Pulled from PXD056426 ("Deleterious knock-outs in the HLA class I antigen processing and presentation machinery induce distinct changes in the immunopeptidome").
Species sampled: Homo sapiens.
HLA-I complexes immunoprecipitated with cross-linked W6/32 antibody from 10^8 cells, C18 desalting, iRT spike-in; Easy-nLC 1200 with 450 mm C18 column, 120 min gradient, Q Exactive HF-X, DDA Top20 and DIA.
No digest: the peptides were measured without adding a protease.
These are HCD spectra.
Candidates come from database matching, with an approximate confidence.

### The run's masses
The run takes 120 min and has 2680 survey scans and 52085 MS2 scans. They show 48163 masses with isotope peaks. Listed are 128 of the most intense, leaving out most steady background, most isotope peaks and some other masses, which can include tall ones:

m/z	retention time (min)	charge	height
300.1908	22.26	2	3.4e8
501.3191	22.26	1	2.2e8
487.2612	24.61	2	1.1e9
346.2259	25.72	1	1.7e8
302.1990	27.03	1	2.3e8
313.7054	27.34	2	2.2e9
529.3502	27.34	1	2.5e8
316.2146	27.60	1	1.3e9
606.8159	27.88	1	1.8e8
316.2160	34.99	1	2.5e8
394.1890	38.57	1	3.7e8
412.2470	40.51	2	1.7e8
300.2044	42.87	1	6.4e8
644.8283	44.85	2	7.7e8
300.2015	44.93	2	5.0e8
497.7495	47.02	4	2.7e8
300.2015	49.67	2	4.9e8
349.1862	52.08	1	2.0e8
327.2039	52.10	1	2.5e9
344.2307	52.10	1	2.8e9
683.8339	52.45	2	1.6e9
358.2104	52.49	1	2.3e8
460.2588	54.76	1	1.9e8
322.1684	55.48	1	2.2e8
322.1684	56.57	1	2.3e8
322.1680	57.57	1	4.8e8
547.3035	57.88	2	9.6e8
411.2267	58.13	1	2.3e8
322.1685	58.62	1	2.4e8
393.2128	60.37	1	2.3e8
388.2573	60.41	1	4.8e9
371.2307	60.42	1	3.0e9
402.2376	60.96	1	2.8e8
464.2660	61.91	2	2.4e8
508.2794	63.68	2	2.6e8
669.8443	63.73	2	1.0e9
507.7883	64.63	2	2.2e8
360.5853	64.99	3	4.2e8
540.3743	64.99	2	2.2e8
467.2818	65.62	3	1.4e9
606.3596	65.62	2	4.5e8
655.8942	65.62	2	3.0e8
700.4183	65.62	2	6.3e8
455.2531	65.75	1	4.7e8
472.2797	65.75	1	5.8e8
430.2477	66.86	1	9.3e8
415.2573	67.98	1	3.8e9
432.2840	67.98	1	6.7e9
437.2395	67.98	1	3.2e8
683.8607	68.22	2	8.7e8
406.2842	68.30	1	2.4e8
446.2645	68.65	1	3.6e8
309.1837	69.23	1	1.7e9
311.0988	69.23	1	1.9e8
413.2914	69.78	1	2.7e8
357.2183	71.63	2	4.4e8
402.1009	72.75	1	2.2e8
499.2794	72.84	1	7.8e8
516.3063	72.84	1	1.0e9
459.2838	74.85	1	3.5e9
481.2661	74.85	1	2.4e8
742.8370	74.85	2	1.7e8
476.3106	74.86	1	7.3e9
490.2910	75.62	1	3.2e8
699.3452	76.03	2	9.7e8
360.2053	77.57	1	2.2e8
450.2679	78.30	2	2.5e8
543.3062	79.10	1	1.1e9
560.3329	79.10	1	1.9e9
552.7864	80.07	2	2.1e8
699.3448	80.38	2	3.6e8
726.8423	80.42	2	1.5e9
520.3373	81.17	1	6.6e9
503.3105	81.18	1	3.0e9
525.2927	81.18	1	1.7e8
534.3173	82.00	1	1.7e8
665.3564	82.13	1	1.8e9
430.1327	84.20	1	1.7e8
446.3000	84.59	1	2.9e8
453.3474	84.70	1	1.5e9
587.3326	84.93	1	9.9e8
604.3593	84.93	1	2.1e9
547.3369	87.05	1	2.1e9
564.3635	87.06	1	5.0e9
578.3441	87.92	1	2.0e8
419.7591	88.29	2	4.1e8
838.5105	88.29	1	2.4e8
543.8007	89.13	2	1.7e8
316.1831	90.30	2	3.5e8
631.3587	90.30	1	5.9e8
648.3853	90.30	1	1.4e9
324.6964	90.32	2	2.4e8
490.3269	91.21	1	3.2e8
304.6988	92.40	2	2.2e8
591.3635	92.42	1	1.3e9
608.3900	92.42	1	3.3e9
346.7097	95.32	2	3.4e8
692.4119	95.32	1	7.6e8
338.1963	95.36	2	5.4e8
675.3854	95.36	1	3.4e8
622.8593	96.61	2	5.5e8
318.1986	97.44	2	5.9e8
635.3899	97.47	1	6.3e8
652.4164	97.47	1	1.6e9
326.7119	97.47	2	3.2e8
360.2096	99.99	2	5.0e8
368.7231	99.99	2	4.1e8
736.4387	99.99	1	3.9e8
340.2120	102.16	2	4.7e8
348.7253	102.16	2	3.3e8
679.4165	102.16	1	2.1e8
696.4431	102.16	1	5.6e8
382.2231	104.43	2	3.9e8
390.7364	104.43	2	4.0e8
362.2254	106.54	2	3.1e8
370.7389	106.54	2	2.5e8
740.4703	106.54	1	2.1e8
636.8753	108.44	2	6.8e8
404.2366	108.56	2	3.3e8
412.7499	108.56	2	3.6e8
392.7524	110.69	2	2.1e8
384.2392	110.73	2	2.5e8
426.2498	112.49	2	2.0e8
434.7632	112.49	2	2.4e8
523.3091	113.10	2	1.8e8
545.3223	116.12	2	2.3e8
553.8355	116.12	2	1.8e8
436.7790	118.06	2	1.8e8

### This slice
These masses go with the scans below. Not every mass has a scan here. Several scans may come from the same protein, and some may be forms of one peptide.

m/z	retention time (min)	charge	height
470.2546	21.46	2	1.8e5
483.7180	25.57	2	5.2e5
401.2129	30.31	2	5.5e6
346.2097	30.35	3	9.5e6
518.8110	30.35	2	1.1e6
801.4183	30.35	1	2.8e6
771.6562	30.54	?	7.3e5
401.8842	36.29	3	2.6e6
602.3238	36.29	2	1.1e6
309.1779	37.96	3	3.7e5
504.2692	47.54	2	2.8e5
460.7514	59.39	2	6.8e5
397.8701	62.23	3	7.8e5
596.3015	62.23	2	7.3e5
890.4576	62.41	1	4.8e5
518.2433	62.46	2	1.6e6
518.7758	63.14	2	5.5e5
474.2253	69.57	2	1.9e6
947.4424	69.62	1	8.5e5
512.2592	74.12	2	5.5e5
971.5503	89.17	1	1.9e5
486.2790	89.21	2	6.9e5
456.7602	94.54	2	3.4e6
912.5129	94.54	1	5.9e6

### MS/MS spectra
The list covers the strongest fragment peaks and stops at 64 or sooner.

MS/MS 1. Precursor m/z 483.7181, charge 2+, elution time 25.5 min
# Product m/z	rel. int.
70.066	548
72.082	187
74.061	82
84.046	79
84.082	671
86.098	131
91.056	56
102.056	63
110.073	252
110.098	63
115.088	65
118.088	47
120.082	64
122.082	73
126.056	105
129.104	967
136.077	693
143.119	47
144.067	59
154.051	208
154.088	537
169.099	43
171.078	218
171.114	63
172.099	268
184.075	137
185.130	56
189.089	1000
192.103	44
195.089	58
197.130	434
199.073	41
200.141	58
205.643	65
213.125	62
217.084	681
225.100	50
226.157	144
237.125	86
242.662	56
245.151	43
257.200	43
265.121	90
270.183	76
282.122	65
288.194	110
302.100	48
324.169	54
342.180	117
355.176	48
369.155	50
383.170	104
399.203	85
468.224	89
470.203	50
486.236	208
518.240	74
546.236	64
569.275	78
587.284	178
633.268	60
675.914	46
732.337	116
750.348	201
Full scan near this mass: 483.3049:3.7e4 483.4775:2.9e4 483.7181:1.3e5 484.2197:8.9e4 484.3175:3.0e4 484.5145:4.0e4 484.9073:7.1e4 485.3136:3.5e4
Marked peaks: 72.082 -> immonium V | 74.061 -> immonium T | 84.046 -> immonium E-18 | 102.056 -> immonium E | 110.073 -> immonium H | 118.088 -> y1 | 136.077 -> immonium Y | 189.089 -> a2 | 199.073 -> b2-18 | 217.084 -> b2 | 282.122 -> int(SGH) | 324.169 -> y3-18 | 342.180 -> y3 | 369.155 -> int(SGHS) | 383.170 -> int(TSGH) | 399.203 -> y4 | 468.224 -> y5-18 | 486.236 -> y5 | 569.275 -> y6-18 | 587.284 -> y6 | 732.337 -> y7-18 | 750.348 -> y7
Peptide candidates: {"SEYTSGHSV": "almost certain, 99%"}

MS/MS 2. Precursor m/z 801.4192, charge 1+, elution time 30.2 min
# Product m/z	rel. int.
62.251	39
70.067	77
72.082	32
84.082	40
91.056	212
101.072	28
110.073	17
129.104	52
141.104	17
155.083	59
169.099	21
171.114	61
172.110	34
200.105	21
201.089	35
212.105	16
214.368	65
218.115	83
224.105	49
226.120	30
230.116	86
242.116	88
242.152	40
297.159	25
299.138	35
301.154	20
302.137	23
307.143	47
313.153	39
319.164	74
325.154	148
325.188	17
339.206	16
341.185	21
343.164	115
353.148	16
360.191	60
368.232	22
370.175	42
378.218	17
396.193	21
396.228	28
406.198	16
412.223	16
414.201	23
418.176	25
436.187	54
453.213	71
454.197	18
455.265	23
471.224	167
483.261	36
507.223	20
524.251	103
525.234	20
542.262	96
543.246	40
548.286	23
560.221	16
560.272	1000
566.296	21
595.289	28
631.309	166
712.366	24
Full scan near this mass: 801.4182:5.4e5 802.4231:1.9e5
Marked peaks: 70.067 -> immonium P | 72.082 -> immonium V | 101.072 -> immonium Q | 141.104 -> int(AP-28) | 155.083 -> int(PG) | 169.099 -> int(AP) | 171.114 -> b2 | 200.105 -> y2-18 | 212.105 -> int(TQ-18) | 218.115 -> y2 | 224.105 -> int(PGS-18) | 226.120 -> int(APG) | 230.116 -> int(TQ) | 242.116 -> int(PGS) | 242.152 -> b3 | 297.159 -> int(AAPG) | 301.154 -> y3-18 | 313.153 -> int(APGS) | 319.164 -> y3 | 339.206 -> b4 | 343.164 -> int(PGST) | 368.232 -> a5 | 378.218 -> b5-18 | 396.228 -> b5 | 406.198 -> y4 | 455.265 -> a6 | 471.224 -> int(PGSTQ) | 483.261 -> b6 | 542.262 -> y6-18 | 543.246 -> y6-17 | 560.272 -> y6 | 566.296 -> b7-18 | 631.309 -> y7 | 712.366 -> b8
Peptide candidates: {"VAAPGSTQA": "almost certain, 99%"}

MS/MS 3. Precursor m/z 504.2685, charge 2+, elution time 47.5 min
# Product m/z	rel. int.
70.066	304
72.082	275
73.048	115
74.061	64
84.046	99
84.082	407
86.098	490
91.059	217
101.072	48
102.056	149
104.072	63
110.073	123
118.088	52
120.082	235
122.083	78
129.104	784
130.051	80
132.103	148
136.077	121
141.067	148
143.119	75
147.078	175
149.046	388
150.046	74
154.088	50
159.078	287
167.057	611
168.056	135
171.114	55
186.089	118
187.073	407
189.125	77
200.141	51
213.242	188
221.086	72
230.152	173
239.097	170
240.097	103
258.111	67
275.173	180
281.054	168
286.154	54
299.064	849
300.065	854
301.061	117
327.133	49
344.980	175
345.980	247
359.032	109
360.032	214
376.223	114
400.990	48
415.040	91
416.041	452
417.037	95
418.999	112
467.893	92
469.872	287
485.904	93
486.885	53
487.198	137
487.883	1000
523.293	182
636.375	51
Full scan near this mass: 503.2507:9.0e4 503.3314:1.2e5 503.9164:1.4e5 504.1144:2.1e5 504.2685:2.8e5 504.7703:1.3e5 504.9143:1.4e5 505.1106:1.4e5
Marked peaks: 74.061 -> immonium T | 84.046 -> immonium E-18 | 84.082 -> immonium K-17 | 86.098 -> immonium L/I | 101.072 -> immonium Q | 102.056 -> immonium E | 120.082 -> immonium F | 130.051 -> y1-17 | 147.078 -> y1 | 159.078 -> a2 | 187.073 -> b2 | 240.097 -> b3-18 | 258.111 -> b3 | 275.173 -> y2 | 376.223 -> y3 | 523.293 -> y4 | 636.375 -> y5
Peptide candidates: {"GEANIFTKQ": "almost certain, 99%"}

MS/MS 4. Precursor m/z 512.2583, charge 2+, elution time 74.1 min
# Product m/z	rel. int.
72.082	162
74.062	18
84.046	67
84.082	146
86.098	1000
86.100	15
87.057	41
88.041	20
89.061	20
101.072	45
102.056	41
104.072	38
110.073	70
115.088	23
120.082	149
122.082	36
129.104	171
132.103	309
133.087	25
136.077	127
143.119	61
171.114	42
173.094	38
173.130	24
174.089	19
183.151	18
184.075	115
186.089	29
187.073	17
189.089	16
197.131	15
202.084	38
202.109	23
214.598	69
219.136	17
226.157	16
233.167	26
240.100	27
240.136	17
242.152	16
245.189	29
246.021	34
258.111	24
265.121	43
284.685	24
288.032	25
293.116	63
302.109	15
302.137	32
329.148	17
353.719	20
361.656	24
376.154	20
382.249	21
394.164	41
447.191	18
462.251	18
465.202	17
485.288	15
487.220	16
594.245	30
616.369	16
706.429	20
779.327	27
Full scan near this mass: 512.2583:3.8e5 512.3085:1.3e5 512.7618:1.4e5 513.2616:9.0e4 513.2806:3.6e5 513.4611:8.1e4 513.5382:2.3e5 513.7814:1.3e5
Marked peaks: 74.062 -> immonium T | 84.046 -> immonium E-18 | 86.098 -> immonium L/I | 101.072 -> immonium Q | 102.056 -> immonium E | 132.103 -> y1 | 136.077 -> immonium Y | 143.119 -> int(GL-28) | 171.114 -> int(GL) | 173.094 -> int(TA) | 186.089 -> int(QG) | 240.100 -> int(EQ-18) | 245.189 -> y2 | 258.111 -> int(EQ) | 265.121 -> a2 | 293.116 -> b2 | 302.137 -> int(ETA) | 329.148 -> int(AEQ) | 376.154 -> b3-18 | 394.164 -> b3 | 447.191 -> b4-18 | 465.202 -> b4 | 594.245 -> b5 | 779.327 -> b7
Peptide candidates: {"YETAEQGLL": "almost certain, 99%"}

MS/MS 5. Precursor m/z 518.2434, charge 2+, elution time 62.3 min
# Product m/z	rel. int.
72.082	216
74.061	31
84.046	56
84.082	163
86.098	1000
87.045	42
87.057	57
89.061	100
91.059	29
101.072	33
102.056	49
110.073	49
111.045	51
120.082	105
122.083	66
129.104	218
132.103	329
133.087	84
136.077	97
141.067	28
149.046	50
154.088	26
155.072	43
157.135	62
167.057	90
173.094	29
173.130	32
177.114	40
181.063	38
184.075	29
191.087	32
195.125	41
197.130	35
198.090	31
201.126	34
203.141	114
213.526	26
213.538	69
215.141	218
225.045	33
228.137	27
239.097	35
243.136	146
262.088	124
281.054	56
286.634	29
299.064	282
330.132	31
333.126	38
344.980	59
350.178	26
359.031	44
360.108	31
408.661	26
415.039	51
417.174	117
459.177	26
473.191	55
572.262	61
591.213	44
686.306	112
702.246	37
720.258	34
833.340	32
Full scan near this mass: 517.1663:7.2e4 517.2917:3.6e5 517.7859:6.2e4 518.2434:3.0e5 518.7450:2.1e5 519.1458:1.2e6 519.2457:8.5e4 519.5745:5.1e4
Marked peaks: 72.082 -> immonium V | 84.046 -> immonium E-18 | 86.098 -> immonium L/I | 87.057 -> immonium N | 102.056 -> immonium E | 132.103 -> y1 | 203.141 -> y2 | 215.141 -> a2 | 243.136 -> b2 | 262.088 -> int(NM[Oxidation]) | 330.132 -> int(DDV) | 333.126 -> int(NM[Oxidation]A) | 350.178 -> y3 | 360.108 -> int(EDD) | 459.177 -> int(EDDV) | 473.191 -> b4 | 572.262 -> b5 | 686.306 -> b6 | 833.340 -> b7
Peptide candidates: {"IEDDVNM[Oxidation]AI": "almost certain, 99%"}

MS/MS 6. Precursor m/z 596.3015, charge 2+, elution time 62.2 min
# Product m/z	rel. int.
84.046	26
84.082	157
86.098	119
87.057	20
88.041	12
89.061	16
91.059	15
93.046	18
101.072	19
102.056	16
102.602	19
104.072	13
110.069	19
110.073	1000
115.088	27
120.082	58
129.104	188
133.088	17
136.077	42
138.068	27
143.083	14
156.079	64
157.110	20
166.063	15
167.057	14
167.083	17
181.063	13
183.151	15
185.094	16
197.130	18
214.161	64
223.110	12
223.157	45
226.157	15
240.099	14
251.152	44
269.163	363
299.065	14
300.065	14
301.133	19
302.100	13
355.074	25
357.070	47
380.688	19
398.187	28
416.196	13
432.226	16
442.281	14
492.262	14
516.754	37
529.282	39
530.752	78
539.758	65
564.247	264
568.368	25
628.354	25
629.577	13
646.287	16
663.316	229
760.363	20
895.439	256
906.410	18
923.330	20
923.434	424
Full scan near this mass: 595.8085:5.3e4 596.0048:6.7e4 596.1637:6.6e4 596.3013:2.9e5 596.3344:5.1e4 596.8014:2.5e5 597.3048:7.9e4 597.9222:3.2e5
Marked peaks: 84.046 -> immonium E-18 | 86.098 -> immonium L/I | 88.041 -> immonium D | 102.056 -> immonium E | 110.073 -> immonium H | 136.077 -> immonium Y | 197.130 -> int(VP) | 251.152 -> y2-18 | 269.163 -> y2 | 301.133 -> int(YH) | 380.688 -> b6^2 | 398.187 -> int(PYH) | 432.226 -> y3 | 529.282 -> y4 | 530.752 -> b8^2 | 564.247 -> b4 | 628.354 -> y5 | 646.287 -> b5-17 | 663.316 -> b5 | 760.363 -> b6 | 895.439 -> a7 | 923.434 -> b7
Peptide candidates: {"REYDVPYHI": "almost certain, 99%"}

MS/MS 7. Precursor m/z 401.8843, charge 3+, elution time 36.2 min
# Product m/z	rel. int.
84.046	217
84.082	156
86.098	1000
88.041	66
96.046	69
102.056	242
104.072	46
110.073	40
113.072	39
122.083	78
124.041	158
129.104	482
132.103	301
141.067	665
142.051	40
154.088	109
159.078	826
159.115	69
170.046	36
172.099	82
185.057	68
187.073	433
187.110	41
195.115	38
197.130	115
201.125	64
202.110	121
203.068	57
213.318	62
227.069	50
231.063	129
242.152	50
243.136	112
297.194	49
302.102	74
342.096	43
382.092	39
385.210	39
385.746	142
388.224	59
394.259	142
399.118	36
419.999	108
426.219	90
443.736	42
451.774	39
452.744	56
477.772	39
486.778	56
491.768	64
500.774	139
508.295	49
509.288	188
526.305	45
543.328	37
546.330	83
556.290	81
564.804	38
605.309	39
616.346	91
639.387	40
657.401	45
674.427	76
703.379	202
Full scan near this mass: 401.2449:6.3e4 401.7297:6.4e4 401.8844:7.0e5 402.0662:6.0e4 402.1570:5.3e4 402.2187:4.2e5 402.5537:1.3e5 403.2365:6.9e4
Marked peaks: 84.046 -> immonium E-18 | 84.082 -> immonium K-17 | 86.098 -> immonium L/I | 88.041 -> immonium D | 102.056 -> immonium E | 132.103 -> y1 | 159.078 -> a2 | 187.073 -> b2 | 203.068 -> int(DD-28) | 231.063 -> int(DD) | 242.152 -> y2-18 | 243.136 -> y2-17 | 302.102 -> b3 | 385.746 -> y7-17^2 | 394.259 -> y7^2 | 399.118 -> b4-18 | 451.774 -> y8^2 | 500.774 -> y9-17^2 | 509.288 -> y9^2 | 546.330 -> y5 | 564.804 -> y10-18^2 | 657.401 -> y6-17 | 674.427 -> y6
Peptide candidates: {"GEDDLKKGTQL": "almost certain, 99%"}

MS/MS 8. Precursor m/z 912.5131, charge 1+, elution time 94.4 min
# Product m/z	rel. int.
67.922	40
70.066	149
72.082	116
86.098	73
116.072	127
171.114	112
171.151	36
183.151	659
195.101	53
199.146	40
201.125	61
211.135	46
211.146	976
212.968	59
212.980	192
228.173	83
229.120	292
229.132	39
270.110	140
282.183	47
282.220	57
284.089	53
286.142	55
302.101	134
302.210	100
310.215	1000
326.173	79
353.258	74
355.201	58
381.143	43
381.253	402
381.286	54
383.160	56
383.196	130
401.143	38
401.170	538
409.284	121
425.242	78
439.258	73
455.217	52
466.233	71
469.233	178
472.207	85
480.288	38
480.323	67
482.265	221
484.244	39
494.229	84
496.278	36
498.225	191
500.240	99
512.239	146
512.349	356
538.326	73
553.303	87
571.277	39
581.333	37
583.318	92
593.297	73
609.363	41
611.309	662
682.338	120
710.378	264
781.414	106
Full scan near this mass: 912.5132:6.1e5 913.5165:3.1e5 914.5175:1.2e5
Marked peaks: 70.066 -> immonium P | 72.082 -> immonium V | 86.098 -> immonium L/I | 201.125 -> a2 | 229.120 -> b2 | 270.110 -> int(GDP) | 284.089 -> int(EGD-18) | 286.142 -> b3 | 302.101 -> int(EGD) | 302.210 -> y3 | 310.215 -> int(PIV) | 326.173 -> int(DPI) | 381.253 -> int(PIVA) | 383.160 -> b4-18 | 383.196 -> int(GDPI) | 401.170 -> b4 | 425.242 -> int(DPIV) | 498.225 -> b5 | 512.349 -> y5 | 583.318 -> a6 | 593.297 -> b6-18 | 609.363 -> y6-18 | 611.309 -> b6 | 710.378 -> b7 | 781.414 -> b8
Peptide candidates: {"VEGDPIVAL": "almost certain, 99%"}

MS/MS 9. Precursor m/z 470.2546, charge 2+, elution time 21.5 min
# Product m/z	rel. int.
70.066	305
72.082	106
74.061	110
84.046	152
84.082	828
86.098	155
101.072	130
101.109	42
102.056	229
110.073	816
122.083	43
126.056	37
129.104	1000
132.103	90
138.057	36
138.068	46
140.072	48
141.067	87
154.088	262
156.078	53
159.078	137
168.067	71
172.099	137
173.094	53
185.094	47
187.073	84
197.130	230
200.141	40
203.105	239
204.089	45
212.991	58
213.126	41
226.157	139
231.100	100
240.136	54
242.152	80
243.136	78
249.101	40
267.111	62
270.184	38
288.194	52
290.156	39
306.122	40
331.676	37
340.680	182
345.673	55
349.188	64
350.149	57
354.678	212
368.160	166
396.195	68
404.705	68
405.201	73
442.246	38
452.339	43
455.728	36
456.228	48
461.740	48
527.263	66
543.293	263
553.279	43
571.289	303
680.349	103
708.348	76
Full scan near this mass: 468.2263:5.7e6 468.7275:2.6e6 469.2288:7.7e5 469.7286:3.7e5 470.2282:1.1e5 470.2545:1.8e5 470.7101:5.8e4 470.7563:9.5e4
Marked peaks: 72.082 -> immonium V | 84.046 -> immonium E-18 | 84.082 -> immonium K-17 | 86.098 -> immonium L/I | 101.072 -> immonium Q | 101.109 -> a1 | 102.056 -> immonium E | 110.073 -> immonium H | 132.103 -> y1 | 240.136 -> b2-18 | 242.152 -> y2-18 | 243.136 -> y2-17 | 331.676 -> b6-18^2 | 340.680 -> b6^2 | 396.195 -> b7-17^2 | 404.705 -> b7^2 | 461.740 -> precursor-17^2 | 543.293 -> b5 | 680.349 -> b6
Peptide candidates: {"KEGVEHQL": "highly likely, 85%"}

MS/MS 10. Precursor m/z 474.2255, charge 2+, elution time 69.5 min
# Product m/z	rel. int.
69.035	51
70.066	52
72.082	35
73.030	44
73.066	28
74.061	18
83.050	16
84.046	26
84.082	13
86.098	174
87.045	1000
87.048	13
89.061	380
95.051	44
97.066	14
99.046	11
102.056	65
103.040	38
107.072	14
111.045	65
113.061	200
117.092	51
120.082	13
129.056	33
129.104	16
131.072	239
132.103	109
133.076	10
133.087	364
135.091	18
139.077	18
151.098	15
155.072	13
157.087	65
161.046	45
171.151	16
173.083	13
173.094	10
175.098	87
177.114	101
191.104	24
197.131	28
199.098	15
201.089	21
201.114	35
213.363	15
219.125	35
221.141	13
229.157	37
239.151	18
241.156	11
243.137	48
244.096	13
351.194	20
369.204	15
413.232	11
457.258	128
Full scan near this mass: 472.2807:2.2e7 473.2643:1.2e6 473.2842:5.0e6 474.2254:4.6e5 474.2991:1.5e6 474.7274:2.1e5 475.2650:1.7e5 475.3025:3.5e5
Marked peaks: 84.046 -> immonium E-18 | 86.098 -> immonium L/I | 102.056 -> immonium E | 132.103 -> y1 | 243.137 -> y2-18 | 244.096 -> b2
Peptide candidates: {"NEDGSLAEL": "highly likely, 90%"}

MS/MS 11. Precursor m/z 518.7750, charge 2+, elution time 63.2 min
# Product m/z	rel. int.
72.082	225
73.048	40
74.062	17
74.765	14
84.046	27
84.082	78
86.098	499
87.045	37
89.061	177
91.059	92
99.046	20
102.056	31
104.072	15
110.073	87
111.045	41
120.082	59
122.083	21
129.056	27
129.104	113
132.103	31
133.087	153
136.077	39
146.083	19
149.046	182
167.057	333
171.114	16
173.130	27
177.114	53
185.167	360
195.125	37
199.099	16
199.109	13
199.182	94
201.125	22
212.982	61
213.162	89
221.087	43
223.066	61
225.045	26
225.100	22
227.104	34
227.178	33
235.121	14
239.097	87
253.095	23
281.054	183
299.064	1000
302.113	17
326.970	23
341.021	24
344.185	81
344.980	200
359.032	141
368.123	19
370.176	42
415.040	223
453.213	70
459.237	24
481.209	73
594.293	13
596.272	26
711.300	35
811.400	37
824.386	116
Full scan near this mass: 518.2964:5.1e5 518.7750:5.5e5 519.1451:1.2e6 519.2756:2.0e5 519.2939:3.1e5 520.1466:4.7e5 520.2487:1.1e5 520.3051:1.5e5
Marked peaks: 72.082 -> immonium V | 84.046 -> immonium E-18 | 86.098 -> immonium L/I | 102.056 -> immonium E | 110.073 -> immonium H | 185.167 -> a2 | 213.162 -> b2 | 344.185 -> y3 | 368.123 -> int(DDH) | 481.209 -> int(IDDH) | 596.272 -> y5 | 711.300 -> y6 | 824.386 -> y7
Peptide candidates: {"VIIDDHPEV": "almost certain, 99%"}

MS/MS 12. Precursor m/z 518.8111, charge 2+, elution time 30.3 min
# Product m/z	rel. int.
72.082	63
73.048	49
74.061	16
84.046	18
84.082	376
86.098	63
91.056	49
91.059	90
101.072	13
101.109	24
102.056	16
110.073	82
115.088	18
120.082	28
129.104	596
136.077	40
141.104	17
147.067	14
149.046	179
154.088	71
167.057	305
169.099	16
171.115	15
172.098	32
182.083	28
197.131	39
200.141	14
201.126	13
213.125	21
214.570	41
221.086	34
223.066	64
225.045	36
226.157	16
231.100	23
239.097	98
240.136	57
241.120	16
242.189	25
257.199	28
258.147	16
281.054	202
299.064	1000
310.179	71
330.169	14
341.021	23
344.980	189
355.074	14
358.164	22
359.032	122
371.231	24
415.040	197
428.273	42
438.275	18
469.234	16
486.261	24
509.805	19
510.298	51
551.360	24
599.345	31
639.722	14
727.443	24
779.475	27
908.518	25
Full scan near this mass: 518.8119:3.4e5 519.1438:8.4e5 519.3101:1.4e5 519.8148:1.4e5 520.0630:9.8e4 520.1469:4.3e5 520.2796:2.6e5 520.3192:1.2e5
Marked peaks: 84.046 -> immonium E-18 | 84.082 -> immonium K-17 | 86.098 -> immonium L/I | 101.109 -> a1 | 102.056 -> immonium E | 136.077 -> immonium Y | 182.083 -> y1 | 240.136 -> b2-18 | 241.120 -> b2-17 | 258.147 -> b2 | 310.179 -> y2 | 371.231 -> b3 | 428.273 -> b7^2 | 438.275 -> y3 | 469.234 -> b4-17 | 486.261 -> b4 | 509.805 -> precursor-18^2 | 510.298 -> precursor-17^2 | 551.360 -> y4 | 599.345 -> b5 | 727.443 -> b6 | 779.475 -> y6 | 908.518 -> y7
Peptide candidates: {"KEIDIKKY": "highly likely, 90%"}

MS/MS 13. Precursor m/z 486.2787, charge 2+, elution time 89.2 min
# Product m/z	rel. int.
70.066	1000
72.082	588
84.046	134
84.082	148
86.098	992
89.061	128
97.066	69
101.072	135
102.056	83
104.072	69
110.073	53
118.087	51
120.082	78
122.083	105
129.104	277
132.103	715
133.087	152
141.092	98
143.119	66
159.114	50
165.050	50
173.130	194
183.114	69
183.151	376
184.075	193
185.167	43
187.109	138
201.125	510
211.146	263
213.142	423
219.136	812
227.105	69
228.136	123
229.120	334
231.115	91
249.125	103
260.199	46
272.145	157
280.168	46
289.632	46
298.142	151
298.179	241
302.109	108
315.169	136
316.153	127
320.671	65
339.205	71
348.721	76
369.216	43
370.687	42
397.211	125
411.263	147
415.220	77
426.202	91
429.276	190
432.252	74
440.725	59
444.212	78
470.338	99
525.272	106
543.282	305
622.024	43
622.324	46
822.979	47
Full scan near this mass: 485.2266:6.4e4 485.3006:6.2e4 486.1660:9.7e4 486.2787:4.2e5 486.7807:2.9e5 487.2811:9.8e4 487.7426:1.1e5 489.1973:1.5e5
Marked peaks: 70.066 -> immonium P | 72.082 -> immonium V | 84.046 -> immonium E-18 | 86.098 -> immonium L/I | 101.072 -> immonium Q | 102.056 -> immonium E | 132.103 -> y1 | 159.114 -> int(SV-28) | 183.151 -> int(PL-28) | 187.109 -> int(SV) | 201.125 -> a2 | 211.146 -> int(PL) | 219.136 -> y2 | 228.136 -> int(VQ) | 229.120 -> b2 | 280.168 -> int(PLS-18) | 298.142 -> b3-18 | 298.179 -> int(PLS) | 315.169 -> int(SVQ) | 316.153 -> b3 | 339.205 -> int(QPL) | 397.211 -> b4-18 | 411.263 -> y4-18 | 415.220 -> b4 | 429.276 -> y4 | 444.212 -> int(ESVQ) | 525.272 -> b5-18 | 543.282 -> b5 | 622.324 -> b6-18
Peptide candidates: {"VESVQPLSL": "almost certain, 99%"}

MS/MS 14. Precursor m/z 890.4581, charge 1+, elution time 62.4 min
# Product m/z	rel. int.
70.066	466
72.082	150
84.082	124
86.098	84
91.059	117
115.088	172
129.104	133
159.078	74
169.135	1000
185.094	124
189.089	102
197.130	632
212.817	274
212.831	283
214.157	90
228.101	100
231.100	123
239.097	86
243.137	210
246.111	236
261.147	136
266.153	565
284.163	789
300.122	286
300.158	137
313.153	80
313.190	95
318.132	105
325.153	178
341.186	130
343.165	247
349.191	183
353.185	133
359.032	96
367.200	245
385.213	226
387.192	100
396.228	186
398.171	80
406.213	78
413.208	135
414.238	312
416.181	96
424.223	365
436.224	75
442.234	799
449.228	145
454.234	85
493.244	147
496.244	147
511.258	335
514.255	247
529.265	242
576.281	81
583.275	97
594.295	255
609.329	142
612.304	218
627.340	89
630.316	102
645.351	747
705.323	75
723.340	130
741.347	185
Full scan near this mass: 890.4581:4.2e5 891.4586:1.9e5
Marked peaks: 70.066 -> immonium P | 72.082 -> immonium V | 86.098 -> immonium L/I | 159.078 -> b2 | 243.137 -> y2-18 | 246.111 -> b3 | 261.147 -> y2 | 266.153 -> int(SPV-18) | 284.163 -> int(SPV) | 300.122 -> int(STE-18) | 318.132 -> int(STE) | 325.153 -> b4-18 | 341.186 -> int(GSPV) | 343.165 -> b4 | 385.213 -> int(PVST) | 414.238 -> a5 | 424.223 -> b5-18 | 442.234 -> b5 | 449.228 -> y4 | 511.258 -> b6-18 | 514.255 -> int(PVSTE) | 529.265 -> b6 | 612.304 -> b7-18 | 627.340 -> y6-18 | 630.316 -> b7 | 645.351 -> y6 | 741.347 -> b8-18
Peptide candidates: {"TGSPVSTEL": "almost certain, 99%"}

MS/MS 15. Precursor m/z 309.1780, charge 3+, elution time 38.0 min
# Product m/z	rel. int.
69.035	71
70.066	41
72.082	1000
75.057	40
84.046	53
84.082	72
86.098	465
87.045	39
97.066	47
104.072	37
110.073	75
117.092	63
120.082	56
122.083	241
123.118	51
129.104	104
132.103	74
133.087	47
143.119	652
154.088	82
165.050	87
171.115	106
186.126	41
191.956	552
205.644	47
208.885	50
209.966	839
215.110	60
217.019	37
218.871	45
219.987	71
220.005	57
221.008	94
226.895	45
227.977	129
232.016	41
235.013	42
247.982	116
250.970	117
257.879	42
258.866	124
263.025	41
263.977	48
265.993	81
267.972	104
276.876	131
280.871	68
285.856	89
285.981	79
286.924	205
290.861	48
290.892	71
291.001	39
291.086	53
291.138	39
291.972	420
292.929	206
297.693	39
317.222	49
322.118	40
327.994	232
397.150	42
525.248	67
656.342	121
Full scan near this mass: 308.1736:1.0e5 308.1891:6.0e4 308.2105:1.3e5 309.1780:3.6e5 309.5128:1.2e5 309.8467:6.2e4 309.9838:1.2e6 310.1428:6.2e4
Marked peaks: 72.082 -> immonium V | 84.082 -> immonium K-17 | 86.098 -> immonium L/I | 110.073 -> immonium H | 129.104 -> a2 | 132.103 -> y1 | 317.222 -> y3 | 397.150 -> int(DSHG) | 656.342 -> y6
Peptide candidates: {"VGIDSHGKL": "highly likely, 90%"}

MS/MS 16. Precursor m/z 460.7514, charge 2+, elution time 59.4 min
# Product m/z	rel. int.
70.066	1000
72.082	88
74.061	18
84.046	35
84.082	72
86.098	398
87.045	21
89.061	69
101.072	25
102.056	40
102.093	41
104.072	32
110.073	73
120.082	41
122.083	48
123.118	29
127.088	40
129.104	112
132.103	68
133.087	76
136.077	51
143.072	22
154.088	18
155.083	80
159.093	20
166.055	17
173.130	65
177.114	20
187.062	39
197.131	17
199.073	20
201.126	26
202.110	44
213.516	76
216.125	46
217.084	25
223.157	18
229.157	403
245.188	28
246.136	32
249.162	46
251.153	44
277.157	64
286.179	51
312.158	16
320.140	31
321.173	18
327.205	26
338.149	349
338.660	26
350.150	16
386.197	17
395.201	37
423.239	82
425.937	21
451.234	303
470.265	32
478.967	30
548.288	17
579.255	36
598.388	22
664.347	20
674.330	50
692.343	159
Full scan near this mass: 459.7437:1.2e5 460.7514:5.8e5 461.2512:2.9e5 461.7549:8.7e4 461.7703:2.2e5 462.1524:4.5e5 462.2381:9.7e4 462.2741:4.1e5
Marked peaks: 70.066 -> immonium P | 84.046 -> immonium E-18 | 86.098 -> immonium L/I | 102.056 -> immonium E | 110.073 -> immonium H | 127.088 -> int(GP-28) | 132.103 -> y1 | 155.083 -> int(GP) | 223.157 -> int(HI-28) | 229.157 -> y2 | 251.153 -> int(HI) | 286.179 -> y3 | 320.140 -> b3-18 | 338.149 -> b3 | 386.197 -> b8-18^2 | 395.201 -> b8^2 | 423.239 -> a4 | 451.234 -> b4 | 470.265 -> y5 | 548.288 -> b5 | 664.347 -> a7 | 674.330 -> b7-18 | 692.343 -> b7
Peptide candidates: {"AEHIPSGPL": "almost certain, 99%"}

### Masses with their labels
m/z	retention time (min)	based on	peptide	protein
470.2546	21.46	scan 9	KEGVEHQL	AURKB
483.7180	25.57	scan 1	SEYTSGHSV	ZNF711
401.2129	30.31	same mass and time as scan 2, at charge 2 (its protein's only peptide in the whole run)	VAAPGSTQA	IGF2R (rests on one peptide)
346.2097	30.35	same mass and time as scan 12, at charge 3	KEIDIKKY	CCT3
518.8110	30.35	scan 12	KEIDIKKY	CCT3
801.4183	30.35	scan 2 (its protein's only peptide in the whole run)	VAAPGSTQA	IGF2R (rests on one peptide)
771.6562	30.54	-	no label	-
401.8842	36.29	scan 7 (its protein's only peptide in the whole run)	GEDDLKKGTQL	COPS2 (rests on one peptide)
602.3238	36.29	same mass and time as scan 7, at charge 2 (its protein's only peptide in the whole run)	GEDDLKKGTQL	COPS2 (rests on one peptide)
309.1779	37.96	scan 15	VGIDSHGKL	MED16
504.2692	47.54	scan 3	GEANIFTKQ	RIOK2
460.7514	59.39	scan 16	AEHIPSGPL	PRRC2C
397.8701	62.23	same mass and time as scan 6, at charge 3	REYDVPYHI	POLE
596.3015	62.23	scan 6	REYDVPYHI	POLE
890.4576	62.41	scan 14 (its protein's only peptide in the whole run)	TGSPVSTEL	BAIAP2L1 (rests on one peptide)
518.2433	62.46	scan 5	IEDDVNM[Oxidation]AI	MCM2
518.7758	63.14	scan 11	VIIDDHPEV	PRRC2C
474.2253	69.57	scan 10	NEDGSLAEL	POLE
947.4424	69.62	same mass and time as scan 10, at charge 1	NEDGSLAEL	POLE
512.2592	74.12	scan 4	YETAEQGLL	ZNF711 (or a close relative)
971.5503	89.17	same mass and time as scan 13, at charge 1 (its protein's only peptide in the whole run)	VESVQPLSL	RANGRF (rests on one peptide)
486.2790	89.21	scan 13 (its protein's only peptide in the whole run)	VESVQPLSL	RANGRF (rests on one peptide)
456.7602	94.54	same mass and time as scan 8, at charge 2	VEGDPIVAL	MED16
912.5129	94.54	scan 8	VEGDPIVAL	MED16

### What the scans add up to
- Scans 1 and 4: 2 peptides of Zinc finger protein 711 (ZNF711, Q9Y462). These scans cover residues 268-276 and 483-491 of its 761 residues. 1 of the peptides could also come from a close relative.
- Scans 6 and 10: 2 peptides of DNA polymerase epsilon catalytic subunit A (POLE, Q07864). These scans cover residues 222-230 and 960-968 of its 2286 residues.
- Scans 8 and 15: 2 peptides of Mediator of RNA polymerase II transcription subunit 16 (MED16, Q9Y2X0). These scans cover residues 126-134 and 444-452 of its 877 residues.
- Scans 11 and 16: 2 peptides of Protein PRRC2C (PRRC2C, Q9Y520). These scans cover residues 1228-1236 and 1658-1666 of its 2896 residues.